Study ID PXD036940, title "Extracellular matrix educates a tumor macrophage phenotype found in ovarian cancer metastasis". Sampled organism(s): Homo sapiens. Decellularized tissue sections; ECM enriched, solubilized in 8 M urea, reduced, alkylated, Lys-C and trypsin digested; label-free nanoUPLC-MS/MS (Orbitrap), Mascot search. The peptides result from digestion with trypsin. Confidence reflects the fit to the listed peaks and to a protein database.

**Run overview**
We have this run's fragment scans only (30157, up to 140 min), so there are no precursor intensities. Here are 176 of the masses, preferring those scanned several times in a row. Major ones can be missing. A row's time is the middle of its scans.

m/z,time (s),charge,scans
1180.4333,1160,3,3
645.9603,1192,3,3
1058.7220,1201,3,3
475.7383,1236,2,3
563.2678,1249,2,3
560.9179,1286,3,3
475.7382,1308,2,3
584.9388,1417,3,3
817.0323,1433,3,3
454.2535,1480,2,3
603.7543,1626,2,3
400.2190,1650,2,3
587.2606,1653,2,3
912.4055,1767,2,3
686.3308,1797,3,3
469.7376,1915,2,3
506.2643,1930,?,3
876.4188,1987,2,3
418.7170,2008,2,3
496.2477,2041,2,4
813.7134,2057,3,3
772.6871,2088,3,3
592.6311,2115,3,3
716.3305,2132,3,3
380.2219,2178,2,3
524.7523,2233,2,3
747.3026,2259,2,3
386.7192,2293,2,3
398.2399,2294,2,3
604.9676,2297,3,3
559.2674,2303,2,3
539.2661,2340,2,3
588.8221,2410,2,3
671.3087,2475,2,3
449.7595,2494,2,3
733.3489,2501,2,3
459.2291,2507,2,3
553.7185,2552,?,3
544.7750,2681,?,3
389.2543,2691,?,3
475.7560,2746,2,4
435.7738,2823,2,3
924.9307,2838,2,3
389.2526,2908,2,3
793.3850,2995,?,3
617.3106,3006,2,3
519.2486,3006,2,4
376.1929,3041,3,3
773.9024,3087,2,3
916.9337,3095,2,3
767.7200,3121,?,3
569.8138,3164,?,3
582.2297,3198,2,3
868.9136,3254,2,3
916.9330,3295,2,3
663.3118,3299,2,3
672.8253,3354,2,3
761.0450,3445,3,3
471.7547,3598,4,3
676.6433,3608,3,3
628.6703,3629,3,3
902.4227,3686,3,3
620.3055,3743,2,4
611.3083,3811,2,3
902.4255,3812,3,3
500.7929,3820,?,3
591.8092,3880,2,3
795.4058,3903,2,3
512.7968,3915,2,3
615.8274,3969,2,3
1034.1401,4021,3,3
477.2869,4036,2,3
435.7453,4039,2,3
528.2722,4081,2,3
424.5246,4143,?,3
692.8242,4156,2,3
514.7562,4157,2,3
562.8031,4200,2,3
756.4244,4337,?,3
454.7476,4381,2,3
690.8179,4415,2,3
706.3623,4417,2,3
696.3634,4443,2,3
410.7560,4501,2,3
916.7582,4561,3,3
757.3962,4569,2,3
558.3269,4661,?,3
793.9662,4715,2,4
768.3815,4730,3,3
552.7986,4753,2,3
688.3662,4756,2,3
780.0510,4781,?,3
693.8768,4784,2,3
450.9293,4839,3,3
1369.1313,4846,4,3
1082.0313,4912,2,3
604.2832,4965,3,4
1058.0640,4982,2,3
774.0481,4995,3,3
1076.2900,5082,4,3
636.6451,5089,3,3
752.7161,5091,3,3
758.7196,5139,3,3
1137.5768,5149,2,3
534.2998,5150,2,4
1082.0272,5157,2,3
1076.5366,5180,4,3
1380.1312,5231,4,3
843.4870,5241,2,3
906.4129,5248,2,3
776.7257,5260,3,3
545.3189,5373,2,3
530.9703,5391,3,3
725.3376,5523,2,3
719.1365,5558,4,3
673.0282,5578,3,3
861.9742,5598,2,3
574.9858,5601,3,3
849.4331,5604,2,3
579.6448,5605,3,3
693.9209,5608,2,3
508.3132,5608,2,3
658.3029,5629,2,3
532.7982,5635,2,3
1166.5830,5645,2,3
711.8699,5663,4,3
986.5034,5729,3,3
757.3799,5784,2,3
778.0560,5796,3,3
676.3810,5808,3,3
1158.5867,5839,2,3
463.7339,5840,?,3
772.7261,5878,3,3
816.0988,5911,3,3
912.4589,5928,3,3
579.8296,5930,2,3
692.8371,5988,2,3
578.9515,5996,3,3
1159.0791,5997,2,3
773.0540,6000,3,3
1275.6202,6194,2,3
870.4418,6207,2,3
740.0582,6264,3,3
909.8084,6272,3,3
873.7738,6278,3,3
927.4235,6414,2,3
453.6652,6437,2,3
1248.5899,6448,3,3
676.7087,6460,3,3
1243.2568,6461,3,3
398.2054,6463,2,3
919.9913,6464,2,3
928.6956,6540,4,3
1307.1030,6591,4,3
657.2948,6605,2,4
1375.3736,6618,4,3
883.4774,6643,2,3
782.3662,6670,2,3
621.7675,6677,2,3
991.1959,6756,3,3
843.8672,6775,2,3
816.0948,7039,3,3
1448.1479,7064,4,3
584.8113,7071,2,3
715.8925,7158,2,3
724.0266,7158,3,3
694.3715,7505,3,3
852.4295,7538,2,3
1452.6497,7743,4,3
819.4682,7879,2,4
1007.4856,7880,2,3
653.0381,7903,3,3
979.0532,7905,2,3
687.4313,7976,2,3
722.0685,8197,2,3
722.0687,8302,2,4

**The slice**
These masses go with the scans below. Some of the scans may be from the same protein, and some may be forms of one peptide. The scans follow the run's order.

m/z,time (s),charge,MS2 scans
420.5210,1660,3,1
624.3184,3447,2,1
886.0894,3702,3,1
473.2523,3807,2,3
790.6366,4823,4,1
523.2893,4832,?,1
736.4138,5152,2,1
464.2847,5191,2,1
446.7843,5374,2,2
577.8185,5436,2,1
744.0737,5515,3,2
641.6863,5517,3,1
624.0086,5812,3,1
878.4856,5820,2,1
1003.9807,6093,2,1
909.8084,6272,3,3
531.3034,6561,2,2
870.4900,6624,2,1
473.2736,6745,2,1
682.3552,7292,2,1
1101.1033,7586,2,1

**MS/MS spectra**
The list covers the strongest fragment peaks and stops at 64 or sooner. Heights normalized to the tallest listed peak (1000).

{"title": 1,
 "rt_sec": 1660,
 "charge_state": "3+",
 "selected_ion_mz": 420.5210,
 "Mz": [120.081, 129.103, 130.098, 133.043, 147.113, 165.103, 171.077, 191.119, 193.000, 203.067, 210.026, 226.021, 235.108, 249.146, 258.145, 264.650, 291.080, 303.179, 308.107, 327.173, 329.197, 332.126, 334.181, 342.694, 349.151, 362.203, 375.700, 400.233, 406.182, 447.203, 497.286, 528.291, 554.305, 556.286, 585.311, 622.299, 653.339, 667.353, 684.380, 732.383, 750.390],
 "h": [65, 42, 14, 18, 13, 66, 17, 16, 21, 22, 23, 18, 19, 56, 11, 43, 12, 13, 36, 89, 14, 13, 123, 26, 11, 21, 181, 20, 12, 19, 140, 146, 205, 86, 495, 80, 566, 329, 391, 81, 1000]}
Best candidate: SDFC[Carbamidomethyl]PPGHNTK
Conf.: 99%
Protein: Decorin (DCN, P07585)
Explained peaks:
m/z 147.11: y1
m/z 362.20: y3
m/z 556.29: y5
m/z 653.34: y6
m/z 327.17: y6(2+)
m/z 750.39: y7
m/z 375.70: y7(2+)
m/z 203.07: b2
m/z 129.10: y1-18
m/z 732.38: y7-18
m/z 447.20: y8-17(2+)
m/z 332.13: b3-18
m/z 308.11: FC[Carbamidomethyl] internal
m/z 406.18: PGHN internal
m/z 120.08: imm. F
m/z 133.04: imm. C(cam)

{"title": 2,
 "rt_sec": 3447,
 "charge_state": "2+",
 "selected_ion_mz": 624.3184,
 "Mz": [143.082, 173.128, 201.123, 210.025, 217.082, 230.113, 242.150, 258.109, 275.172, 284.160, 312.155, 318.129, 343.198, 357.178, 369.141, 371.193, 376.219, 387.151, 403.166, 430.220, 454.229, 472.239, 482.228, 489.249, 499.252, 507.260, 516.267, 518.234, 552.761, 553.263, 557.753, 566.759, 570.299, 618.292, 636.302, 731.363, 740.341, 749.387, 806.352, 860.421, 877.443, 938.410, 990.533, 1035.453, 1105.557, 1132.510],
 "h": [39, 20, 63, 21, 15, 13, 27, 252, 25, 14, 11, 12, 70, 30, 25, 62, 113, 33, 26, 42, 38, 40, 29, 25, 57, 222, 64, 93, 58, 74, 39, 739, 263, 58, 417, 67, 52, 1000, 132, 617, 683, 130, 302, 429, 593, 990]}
Best candidate: AADLQLEMTQK
Conf.: 99%
Protein: Branched-chain-amino-acid aminotransferase, mitochondrial (BCAT2, O15382)
Explained peaks:
m/z 275.17: y2
m/z 376.22: y3
m/z 507.26: y4
m/z 636.30: y5
m/z 749.39: y6
m/z 877.44: y7
m/z 990.53: y8
m/z 1105.56: y9
m/z 143.08: b2
m/z 258.11: b3
m/z 371.19: b4
m/z 499.25: b5
m/z 489.25: y4-18
m/z 618.29: y5-18
m/z 860.42: y7-17
m/z 430.22: y7-18(2+)
m/z 482.23: b5-17
m/z 230.11: a3
m/z 343.20: a4
m/z 242.15: LQ internal
m/z 357.18: DLQ internal

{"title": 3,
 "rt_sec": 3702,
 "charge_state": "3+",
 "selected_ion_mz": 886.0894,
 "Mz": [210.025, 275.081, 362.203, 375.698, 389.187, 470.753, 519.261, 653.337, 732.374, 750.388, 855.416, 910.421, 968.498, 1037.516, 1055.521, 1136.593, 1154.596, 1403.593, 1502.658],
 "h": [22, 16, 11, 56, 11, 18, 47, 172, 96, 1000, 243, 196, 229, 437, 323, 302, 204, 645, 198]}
Against scan 1, the neutral mass is about 1396.71 Da heavier. Recurring here: scan 1's y3, y6, y7 and y7(2+).
Best candidate: VYLHNNNISVVGSSDFC[Carbamidomethyl]PPGHNTK
Conf.: 90%
Protein: Decorin (DCN, P07585)
Explained peaks:
m/z 362.20: y3
m/z 653.34: y6
m/z 750.39: y7
m/z 375.70: y7(2+)
m/z 910.42: y8
m/z 1403.59: y13
m/z 1502.66: y14
m/z 855.42: b7
m/z 968.50: b8
m/z 1055.52: b9
m/z 1154.60: b10
m/z 732.37: y7-18
m/z 1037.52: b9-18
m/z 519.26: b9-18(2+)
m/z 1136.59: b10-18

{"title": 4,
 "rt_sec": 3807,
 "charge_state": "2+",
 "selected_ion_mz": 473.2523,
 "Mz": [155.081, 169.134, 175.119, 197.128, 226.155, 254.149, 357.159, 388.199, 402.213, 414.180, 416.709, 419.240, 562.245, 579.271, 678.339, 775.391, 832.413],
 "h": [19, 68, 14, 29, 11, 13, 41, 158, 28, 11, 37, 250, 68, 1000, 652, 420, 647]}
Best candidate: LGPVC[Carbamidomethyl]PFR
Conf.: 99%
Protein: Decorin (DCN, P07585)
Explained peaks:
m/z 175.12: y1
m/z 419.24: y3
m/z 579.27: y4
m/z 678.34: y5
m/z 775.39: y6
m/z 388.20: y6(2+)
m/z 832.41: y7
m/z 416.71: y7(2+)
m/z 402.21: y3-17
m/z 562.25: y4-17
m/z 155.08: GP internal
m/z 169.13: PV-28 internal
m/z 197.13: PV internal
m/z 254.15: GPV internal
m/z 357.16: PVC[Carbamidomethyl] internal
m/z 414.18: GPVC[Carbamidomethyl] internal

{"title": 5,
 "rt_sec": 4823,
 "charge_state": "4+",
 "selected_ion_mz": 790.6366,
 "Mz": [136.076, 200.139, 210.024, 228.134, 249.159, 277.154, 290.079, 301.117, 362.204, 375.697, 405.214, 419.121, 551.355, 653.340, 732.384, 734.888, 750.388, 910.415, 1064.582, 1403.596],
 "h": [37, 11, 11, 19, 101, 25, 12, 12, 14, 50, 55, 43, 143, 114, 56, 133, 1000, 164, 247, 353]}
Against scan 3, this peptide measures about 503.27 Da heavier. The peaks in common include scan 3's y3, y6, y7, y7(2+), y8 and y13.
Best candidate: YIQVVYLHNNNISVVGSSDFC[Carbamidomethyl]PPGHNTK
Conf.: 90%
Protein: Decorin (DCN, P07585)
Explained peaks:
m/z 362.20: y3
m/z 653.34: y6
m/z 750.39: y7
m/z 375.70: y7(2+)
m/z 910.42: y8
m/z 1403.60: y13
m/z 277.15: b2
m/z 405.21: b3
m/z 732.38: y7-18
m/z 249.16: a2
m/z 200.14: QV-28 internal
m/z 228.13: QV internal
m/z 136.08: imm. Y

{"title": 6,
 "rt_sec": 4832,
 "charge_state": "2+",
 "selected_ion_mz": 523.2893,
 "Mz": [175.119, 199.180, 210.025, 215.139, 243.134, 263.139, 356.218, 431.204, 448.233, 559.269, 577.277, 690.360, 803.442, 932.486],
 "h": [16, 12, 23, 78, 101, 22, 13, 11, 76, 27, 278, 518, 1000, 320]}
Best candidate: LELLEC[Carbamidomethyl]IR
Conf.: 99%
Protein: Branched-chain-amino-acid aminotransferase, mitochondrial (BCAT2, O15382)
Explained peaks:
m/z 175.12: y1
m/z 448.23: y3
m/z 577.28: y4
m/z 690.36: y5
m/z 803.44: y6
m/z 932.49: y7
m/z 243.13: b2
m/z 356.22: b3
m/z 431.20: y3-17
m/z 559.27: y4-18
m/z 215.14: a2

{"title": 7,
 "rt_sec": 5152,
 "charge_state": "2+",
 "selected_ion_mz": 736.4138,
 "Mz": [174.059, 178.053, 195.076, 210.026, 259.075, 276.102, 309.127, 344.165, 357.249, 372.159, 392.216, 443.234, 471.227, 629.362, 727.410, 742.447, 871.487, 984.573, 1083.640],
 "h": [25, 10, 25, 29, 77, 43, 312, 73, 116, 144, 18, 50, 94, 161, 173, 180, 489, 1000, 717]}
Best candidate: QM[Oxidation]IVIELGTNPLK
Conf.: 99%
Protein: Decorin (DCN, P07585)
Explained peaks:
m/z 357.25: y3
m/z 629.36: y6
m/z 742.45: y7
m/z 871.49: y8
m/z 984.57: y9
m/z 1083.64: y10
m/z 276.10: b2
m/z 259.08: b2-17
m/z 372.16: b3-17
m/z 471.23: b4-17
m/z 727.41: precursor-18(2+)

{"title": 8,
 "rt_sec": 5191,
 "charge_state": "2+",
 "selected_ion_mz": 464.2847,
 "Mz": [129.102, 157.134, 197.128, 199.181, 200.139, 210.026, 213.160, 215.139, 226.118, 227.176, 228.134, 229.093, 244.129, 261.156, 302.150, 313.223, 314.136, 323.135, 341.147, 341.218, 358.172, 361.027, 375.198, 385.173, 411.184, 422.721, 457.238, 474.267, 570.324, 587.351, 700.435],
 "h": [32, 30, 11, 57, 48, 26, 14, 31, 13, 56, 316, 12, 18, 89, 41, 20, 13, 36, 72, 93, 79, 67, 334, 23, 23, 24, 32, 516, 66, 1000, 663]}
Best candidate: VQIVINNK
Conf.: 70%
Alternative assignments: VQIIVNNK (25%)
Two adjacent residues could be the other way round.
Protein: Chordin-like protein 1 (CHRDL1, Q9BU40), if the peptide is right
Explained peaks (best match):
m/z 261.16: y2
m/z 375.20: y3
m/z 587.35: y5
m/z 700.44: y6
m/z 228.13: b2
m/z 341.22: b3
m/z 129.10: y1-18
m/z 244.13: y2-17
m/z 358.17: y3-17
m/z 570.32: y5-17
m/z 200.14: a2
m/z 313.22: a3
m/z 213.16: IV internal
m/z 229.09: NN internal

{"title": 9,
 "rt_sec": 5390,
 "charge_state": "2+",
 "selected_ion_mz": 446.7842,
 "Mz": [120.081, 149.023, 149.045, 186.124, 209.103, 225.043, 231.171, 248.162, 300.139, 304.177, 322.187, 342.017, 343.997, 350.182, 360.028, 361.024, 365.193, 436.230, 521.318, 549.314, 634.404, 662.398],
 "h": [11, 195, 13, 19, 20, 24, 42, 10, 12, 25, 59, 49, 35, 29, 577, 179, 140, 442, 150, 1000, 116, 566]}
Best candidate: NLHALILV
Conf.: 95%
Protein: Decorin (DCN, P07585)
Explained peaks:
m/z 231.17: y2
m/z 365.19: b3
m/z 436.23: b4
m/z 549.31: b5
m/z 662.40: b6
m/z 521.32: a5
m/z 634.40: a6
m/z 209.10: HA internal
m/z 322.19: LHA internal

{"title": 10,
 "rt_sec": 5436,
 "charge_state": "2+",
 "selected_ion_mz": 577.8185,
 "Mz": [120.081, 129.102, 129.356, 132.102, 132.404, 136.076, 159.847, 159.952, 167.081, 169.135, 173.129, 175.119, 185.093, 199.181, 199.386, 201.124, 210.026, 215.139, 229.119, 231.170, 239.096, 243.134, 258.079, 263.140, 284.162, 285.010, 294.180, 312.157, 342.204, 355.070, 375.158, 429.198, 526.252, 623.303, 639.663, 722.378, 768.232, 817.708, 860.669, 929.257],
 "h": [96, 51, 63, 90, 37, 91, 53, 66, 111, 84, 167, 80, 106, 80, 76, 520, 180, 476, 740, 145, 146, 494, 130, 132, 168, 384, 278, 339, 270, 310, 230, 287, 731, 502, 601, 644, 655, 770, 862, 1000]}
Best candidate: LEEGPPVTTVL
Conf.: 99%
Protein: Pyruvate dehydrogenase E1 component subunit alpha, somatic form, mitochondrial (PDHA1, P08559) (or a close relative)
Explained peaks:
m/z 132.10: y1
m/z 231.17: y2
m/z 243.13: b2
m/z 429.20: b4
m/z 526.25: b5
m/z 623.30: b6
m/z 722.38: b7
m/z 215.14: a2
m/z 294.18: PPV internal

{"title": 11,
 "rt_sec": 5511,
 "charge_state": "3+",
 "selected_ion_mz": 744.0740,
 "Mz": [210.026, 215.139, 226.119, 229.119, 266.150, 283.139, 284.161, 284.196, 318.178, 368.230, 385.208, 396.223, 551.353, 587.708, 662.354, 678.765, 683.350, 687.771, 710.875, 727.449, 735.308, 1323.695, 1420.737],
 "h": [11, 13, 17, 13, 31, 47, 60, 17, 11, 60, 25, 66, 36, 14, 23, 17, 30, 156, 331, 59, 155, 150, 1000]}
Best candidate: ITSIPQGLPPSLTELHLDGNK
Conf.: 90%
Protein: Decorin (DCN, P07585)
Explained peaks:
m/z 318.18: y3
m/z 683.35: y6
m/z 1323.70: y12
m/z 662.35: y12(2+)
m/z 1420.74: y13
m/z 710.88: y13(2+)
m/z 215.14: b2
m/z 284.16: b3-18
m/z 226.12: PQ internal
m/z 229.12: LD internal
m/z 283.14: PQG internal
m/z 396.22: IPQG internal

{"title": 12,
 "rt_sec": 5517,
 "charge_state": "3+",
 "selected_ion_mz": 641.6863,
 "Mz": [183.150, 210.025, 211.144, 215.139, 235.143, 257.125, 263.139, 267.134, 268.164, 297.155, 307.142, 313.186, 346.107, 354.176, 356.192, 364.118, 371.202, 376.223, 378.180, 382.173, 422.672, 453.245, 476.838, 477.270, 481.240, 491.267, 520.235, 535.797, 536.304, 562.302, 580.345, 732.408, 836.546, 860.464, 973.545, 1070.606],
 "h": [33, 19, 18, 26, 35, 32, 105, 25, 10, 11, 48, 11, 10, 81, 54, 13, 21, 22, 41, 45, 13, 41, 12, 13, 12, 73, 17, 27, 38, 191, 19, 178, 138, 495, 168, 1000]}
Best candidate: GGNGIVGAQVPLGAGIALAC[Carbamidomethyl]K
Conf.: 90%
Protein: Pyruvate dehydrogenase E1 component subunit alpha, somatic form, mitochondrial (PDHA1, P08559)
Explained peaks:
m/z 307.14: y2
m/z 378.18: y3
m/z 491.27: y4
m/z 562.30: y5
m/z 732.41: y7
m/z 860.46: y9
m/z 973.55: y10
m/z 1070.61: y11
m/z 535.80: y11(2+)
m/z 382.17: b5-17
m/z 481.24: b6-17
m/z 183.15: PL-28 internal
m/z 211.14: PL internal
m/z 257.13: GAQ internal
m/z 268.16: PLG internal
m/z 313.19: AGIA internal
m/z 356.19: VGAQ internal

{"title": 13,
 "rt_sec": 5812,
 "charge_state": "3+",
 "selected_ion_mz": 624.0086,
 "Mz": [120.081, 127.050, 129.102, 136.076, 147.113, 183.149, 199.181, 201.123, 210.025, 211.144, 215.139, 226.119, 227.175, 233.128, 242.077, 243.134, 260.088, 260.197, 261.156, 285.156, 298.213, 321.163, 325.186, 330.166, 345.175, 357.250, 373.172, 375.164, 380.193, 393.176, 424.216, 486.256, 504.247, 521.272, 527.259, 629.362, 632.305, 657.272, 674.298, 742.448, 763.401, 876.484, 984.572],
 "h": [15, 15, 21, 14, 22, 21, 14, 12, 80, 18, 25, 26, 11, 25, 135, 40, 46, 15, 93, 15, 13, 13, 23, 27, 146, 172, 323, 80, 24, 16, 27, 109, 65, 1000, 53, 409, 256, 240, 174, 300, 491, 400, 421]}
Relative to scan 7, this peptide measures about 398.19 Da heavier. Recurring here: scan 7's y3, y6, y7 and y9. Shifted by that mass: that scan's b2 to 674.30 (b6 here).
Best candidate: NGLNQM[Oxidation]IVIELGTNPLK
Conf.: 99%
Protein: Decorin (DCN, P07585)
Explained peaks:
m/z 147.11: y1
m/z 260.20: y2
m/z 357.25: y3
m/z 629.36: y6
m/z 742.45: y7
m/z 984.57: y9
m/z 285.16: b3
m/z 527.26: b5
m/z 674.30: b6
m/z 129.10: y1-18
m/z 657.27: b6-17
m/z 325.19: NPL internal

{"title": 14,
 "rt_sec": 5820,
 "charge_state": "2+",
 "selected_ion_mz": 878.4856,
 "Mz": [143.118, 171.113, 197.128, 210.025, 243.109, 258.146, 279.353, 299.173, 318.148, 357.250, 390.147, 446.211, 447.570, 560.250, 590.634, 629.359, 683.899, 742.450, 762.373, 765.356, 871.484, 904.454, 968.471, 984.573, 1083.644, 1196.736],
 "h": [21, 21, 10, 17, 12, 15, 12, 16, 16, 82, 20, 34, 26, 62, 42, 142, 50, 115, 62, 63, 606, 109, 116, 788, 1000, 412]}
Compared with scan 13, the neutral mass is about 114.05 Da lighter. The peaks in common include that scan's y3, y6, y7 and y9. Shifted by that mass: that scan's b3 to 171.11 (b2 here), b6 to 560.25 (b5 here).
Best candidate: GLNQM[Oxidation]IVIELGTNPLK
Conf.: 98%
Protein: Decorin (DCN, P07585)
Explained peaks:
m/z 357.25: y3
m/z 629.36: y6
m/z 742.45: y7
m/z 871.48: y8
m/z 984.57: y9
m/z 1083.64: y10
m/z 1196.74: y11
m/z 171.11: b2
m/z 560.25: b5
m/z 143.12: a2
m/z 243.11: NQ internal
m/z 390.15: NQM[Oxidation] internal

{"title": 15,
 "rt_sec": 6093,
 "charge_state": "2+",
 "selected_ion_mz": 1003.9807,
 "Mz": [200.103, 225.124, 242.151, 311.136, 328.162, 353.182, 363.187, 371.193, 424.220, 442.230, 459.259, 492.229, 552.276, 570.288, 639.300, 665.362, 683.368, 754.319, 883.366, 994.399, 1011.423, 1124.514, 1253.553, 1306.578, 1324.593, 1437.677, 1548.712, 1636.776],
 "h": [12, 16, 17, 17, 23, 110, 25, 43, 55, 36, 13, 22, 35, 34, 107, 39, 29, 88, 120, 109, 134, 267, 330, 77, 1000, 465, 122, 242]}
Best candidate: ELQAQIAELQEDFESEK
Conf.: 99%
Protein: Myosin-10 (MYH10, P35580)
Explained peaks:
m/z 363.19: y3
m/z 492.23: y4
m/z 639.30: y5
m/z 754.32: y6
m/z 883.37: y7
m/z 1011.42: y8
m/z 1124.51: y9
m/z 1253.55: y10
m/z 1324.59: y11
m/z 1437.68: y12
m/z 1636.78: y14
m/z 371.19: b3
m/z 442.23: b4
m/z 570.29: b5
m/z 683.37: b6
m/z 994.40: y8-17
m/z 1306.58: y11-18
m/z 1548.71: y13-17
m/z 225.12: b2-18
m/z 353.18: b3-18
m/z 424.22: b4-18
m/z 552.28: b5-18
m/z 665.36: b6-18
m/z 200.10: QA internal
m/z 242.15: LQ internal
m/z 328.16: QAQ internal

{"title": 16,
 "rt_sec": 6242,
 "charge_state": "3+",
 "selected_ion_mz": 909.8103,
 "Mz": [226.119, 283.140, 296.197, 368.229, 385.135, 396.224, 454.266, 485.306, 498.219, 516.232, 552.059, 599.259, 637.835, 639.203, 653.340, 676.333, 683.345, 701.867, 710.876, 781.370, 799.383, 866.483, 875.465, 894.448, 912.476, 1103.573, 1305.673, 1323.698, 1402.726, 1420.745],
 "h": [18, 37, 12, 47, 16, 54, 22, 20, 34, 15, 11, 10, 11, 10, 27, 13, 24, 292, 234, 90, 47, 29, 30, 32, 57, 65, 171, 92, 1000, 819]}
Best candidate: IADTN[Ammonia-loss]ITSIPQGLPPSLTELHLDGNK
Conf.: 35%
Protein: Decorin (DCN, P07585), if the peptide is right
Explained peaks:
m/z 683.35: y6
m/z 1323.70: y12
m/z 1420.75: y13
m/z 710.88: y13(2+)
m/z 498.22: b5
m/z 799.38: b8
m/z 912.48: b9
m/z 1305.67: y12-18
m/z 653.34: y12-18(2+)
m/z 1402.73: y13-18
m/z 701.87: y13-18(2+)
m/z 781.37: b8-18
m/z 226.12: PQ internal
m/z 283.14: PQG internal
m/z 385.14: ADTN[Ammonia-loss] internal
m/z 396.22: IPQG internal

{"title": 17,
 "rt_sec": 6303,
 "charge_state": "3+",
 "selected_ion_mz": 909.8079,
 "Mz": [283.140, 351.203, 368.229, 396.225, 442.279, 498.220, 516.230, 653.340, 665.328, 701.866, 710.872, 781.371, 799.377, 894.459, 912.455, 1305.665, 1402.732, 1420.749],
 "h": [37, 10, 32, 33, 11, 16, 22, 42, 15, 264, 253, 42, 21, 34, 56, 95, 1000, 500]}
Best candidate: IADTN[Ammonia-loss]ITSIPQGLPPSLTELHLDGNK
Conf.: 35%
Protein: Decorin (DCN, P07585), if the peptide is right
Explained peaks:
m/z 1420.75: y13
m/z 710.87: y13(2+)
m/z 498.22: b5
m/z 799.38: b8
m/z 912.46: b9
m/z 665.33: y6-18
m/z 1305.67: y12-18
m/z 653.34: y12-18(2+)
m/z 1402.73: y13-18
m/z 701.87: y13-18(2+)
m/z 781.37: b8-18
m/z 894.46: b9-18
m/z 283.14: PQG internal
m/z 396.23: IPQG internal

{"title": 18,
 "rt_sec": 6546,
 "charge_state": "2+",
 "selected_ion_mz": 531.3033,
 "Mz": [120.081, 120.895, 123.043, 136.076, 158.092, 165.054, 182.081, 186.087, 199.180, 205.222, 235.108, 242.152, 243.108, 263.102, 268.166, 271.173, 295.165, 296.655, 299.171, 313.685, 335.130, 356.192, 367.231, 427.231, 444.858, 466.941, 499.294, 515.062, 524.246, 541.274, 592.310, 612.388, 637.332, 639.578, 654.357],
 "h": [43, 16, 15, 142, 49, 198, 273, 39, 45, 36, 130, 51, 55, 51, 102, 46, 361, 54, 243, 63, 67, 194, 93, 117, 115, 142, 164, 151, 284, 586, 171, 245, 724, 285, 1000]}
Best candidate: NALQNIILY
Conf.: 99%
Protein: Periostin (POSTN, Q15063)
Explained peaks:
m/z 182.08: y1
m/z 295.17: y2
m/z 186.09: b2
m/z 299.17: b3
m/z 427.23: b4
m/z 541.27: b5
m/z 654.36: b6
m/z 524.25: b5-17
m/z 637.33: b6-17
m/z 158.09: a2
m/z 271.17: a3
m/z 242.15: LQ internal
m/z 243.11: QN internal
m/z 356.19: LQN internal
m/z 136.08: imm. Y

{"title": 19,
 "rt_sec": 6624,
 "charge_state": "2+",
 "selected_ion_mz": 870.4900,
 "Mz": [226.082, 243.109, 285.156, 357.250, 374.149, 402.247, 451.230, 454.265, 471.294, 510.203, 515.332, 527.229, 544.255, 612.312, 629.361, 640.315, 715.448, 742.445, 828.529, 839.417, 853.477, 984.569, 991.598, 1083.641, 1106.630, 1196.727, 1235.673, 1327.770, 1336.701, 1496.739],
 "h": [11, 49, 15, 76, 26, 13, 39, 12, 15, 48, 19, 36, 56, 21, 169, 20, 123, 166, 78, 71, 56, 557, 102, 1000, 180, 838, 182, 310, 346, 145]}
Against scan 14, the neutral mass is about 15.99 Da lighter. The peaks in common include scan 14's y3, y6, y7, y9, y10 and y11. Shifted by that mass: that scan's b5 to 544.26.
Best candidate: GLNQMIVIELGTNPLK
Conf.: 99%
Protein: Decorin (DCN, P07585)
Explained peaks:
m/z 357.25: y3
m/z 471.29: y4
m/z 629.36: y6
m/z 742.45: y7
m/z 984.57: y9
m/z 1083.64: y10
m/z 1196.73: y11
m/z 1327.77: y12
m/z 285.16: b3
m/z 544.26: b5
m/z 454.27: y4-17
m/z 853.48: y8-18
m/z 527.23: b5-17
m/z 640.32: b6-17
m/z 243.11: NQ internal
m/z 374.15: NQM internal

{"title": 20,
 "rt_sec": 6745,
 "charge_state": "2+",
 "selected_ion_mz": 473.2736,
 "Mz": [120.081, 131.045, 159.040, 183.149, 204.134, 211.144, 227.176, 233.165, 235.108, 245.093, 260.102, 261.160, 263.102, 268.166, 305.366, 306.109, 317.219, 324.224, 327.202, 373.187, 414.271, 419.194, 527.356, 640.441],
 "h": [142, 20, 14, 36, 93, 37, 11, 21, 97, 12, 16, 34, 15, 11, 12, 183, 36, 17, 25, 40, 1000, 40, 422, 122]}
Best candidate: [Carbamyl]-DFLIPIGK
Conf.: 85%
Protein: Pyruvate dehydrogenase E1 component subunit beta, mitochondrial (PDHB, P11177)
Explained peaks:
m/z 204.13: y2
m/z 317.22: y3
m/z 414.27: y4
m/z 527.36: y5
m/z 640.44: y6
m/z 159.04: b1
m/z 306.11: b2
m/z 419.19: b3
m/z 131.05: a1
m/z 183.15: IP-28 internal
m/z 211.14: IP internal
m/z 227.18: LI internal
m/z 233.17: FL-28 internal
m/z 261.16: FL internal
m/z 268.17: PIG internal
m/z 120.08: imm. F

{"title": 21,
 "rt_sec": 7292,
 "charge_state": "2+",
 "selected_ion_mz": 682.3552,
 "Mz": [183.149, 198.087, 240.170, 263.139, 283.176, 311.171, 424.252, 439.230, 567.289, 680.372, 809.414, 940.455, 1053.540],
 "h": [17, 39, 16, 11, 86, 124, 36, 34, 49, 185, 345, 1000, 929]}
Best candidate: [Carbamyl]-GPILMELQTYR
Conf.: 90%
Protein: Pyruvate dehydrogenase E1 component subunit alpha, somatic form, mitochondrial (PDHA1, P08559) (or a close relative)
Explained peaks:
m/z 439.23: y3
m/z 567.29: y4
m/z 680.37: y5
m/z 809.41: y6
m/z 940.46: y7
m/z 1053.54: y8
m/z 198.09: b2
m/z 311.17: b3
m/z 424.25: b4
m/z 283.18: a3

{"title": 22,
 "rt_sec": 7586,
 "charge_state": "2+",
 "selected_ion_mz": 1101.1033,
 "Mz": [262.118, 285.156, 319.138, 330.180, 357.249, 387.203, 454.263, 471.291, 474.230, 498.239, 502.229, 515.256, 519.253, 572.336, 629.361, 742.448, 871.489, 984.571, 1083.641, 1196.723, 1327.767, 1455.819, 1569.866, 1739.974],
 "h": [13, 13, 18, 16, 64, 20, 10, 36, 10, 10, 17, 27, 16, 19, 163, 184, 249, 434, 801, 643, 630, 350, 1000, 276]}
Relative to scan 19, this peptide measures about 461.23 Da heavier. Shared peaks include that scan's y3, y4, y6, y7, y9, y10, y11 and y12.
Best candidate: VTFNGLNQMIVIELGTNPLK
Conf.: 99%
Protein: Decorin (DCN, P07585)
Explained peaks:
m/z 357.25: y3
m/z 471.29: y4
m/z 572.34: y5
m/z 629.36: y6
m/z 742.45: y7
m/z 871.49: y8
m/z 984.57: y9
m/z 1083.64: y10
m/z 1196.72: y11
m/z 1327.77: y12
m/z 1455.82: y13
m/z 1569.87: y14
m/z 1739.97: y16
m/z 519.25: b5
m/z 454.26: y4-17
m/z 330.18: b3-18
m/z 502.23: b5-17
m/z 262.12: FN internal
m/z 285.16: NGL internal
m/z 319.14: FNG internal

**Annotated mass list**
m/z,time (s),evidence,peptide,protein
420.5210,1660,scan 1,SDFC[Carbamidomethyl]PPGHNTK,DCN
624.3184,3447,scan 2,AADLQLEMTQK,BCAT2
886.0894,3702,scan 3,VYLHNNNISVVGSSDFC[Carbamidomethyl]PPGHNTK,DCN
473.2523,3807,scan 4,LGPVC[Carbamidomethyl]PFR,DCN
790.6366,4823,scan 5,YIQVVYLHNNNISVVGSSDFC[Carbamidomethyl]PPGHNTK,DCN
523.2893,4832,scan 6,LELLEC[Carbamidomethyl]IR,BCAT2
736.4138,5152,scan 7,QM[Oxidation]IVIELGTNPLK,DCN
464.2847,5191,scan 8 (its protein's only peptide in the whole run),VQIVINNK (uncertain),"CHRDL1, if the peptide is right (rests on one peptide)"
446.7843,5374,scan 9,NLHALILV,DCN
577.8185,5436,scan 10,LEEGPPVTTVL,PDHA1 (or a close relative)
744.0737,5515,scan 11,ITSIPQGLPPSLTELHLDGNK,DCN
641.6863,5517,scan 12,GGNGIVGAQVPLGAGIALAC[Carbamidomethyl]K,PDHA1
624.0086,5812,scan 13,NGLNQM[Oxidation]IVIELGTNPLK,DCN
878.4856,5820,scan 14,GLNQM[Oxidation]IVIELGTNPLK,DCN
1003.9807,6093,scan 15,ELQAQIAELQEDFESEK,MYH10
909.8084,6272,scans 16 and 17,IADTN[Ammonia-loss]ITSIPQGLPPSLTELHLDGNK (only a guess),"DCN, if the peptide is right"
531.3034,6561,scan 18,NALQNIILY,POSTN
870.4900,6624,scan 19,GLNQMIVIELGTNPLK,DCN
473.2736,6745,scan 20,[Carbamyl]-DFLIPIGK,PDHB
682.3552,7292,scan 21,[Carbamyl]-GPILMELQTYR,PDHA1 (or a close relative)
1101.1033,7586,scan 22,VTFNGLNQMIVIELGTNPLK,DCN

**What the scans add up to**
- Scans 1, 3, 4, 5, 7, 9, 11, 13, 14, 19 and 22: 10 peptides of Decorin (DCN, P07585). These scans cover residues 50-57, 106-113, 168-187, 212-232 and 293-320 of its 359 residues. Scans 16 and 17 may belong here too.
- Scans 2 and 6: 2 peptides of Branched-chain-amino-acid aminotransferase, mitochondrial (BCAT2, O15382). These scans cover residues 34-44 and 142-149 of its 392 residues.
- Scans 10, 12 and 21: 3 peptides of Pyruvate dehydrogenase E1 component subunit alpha, somatic form, mitochondrial (PDHA1, P08559). These scans cover residues 46-56, 162-182 and 278-288 of its 390 residues. 2 of the peptides could also come from a close relative.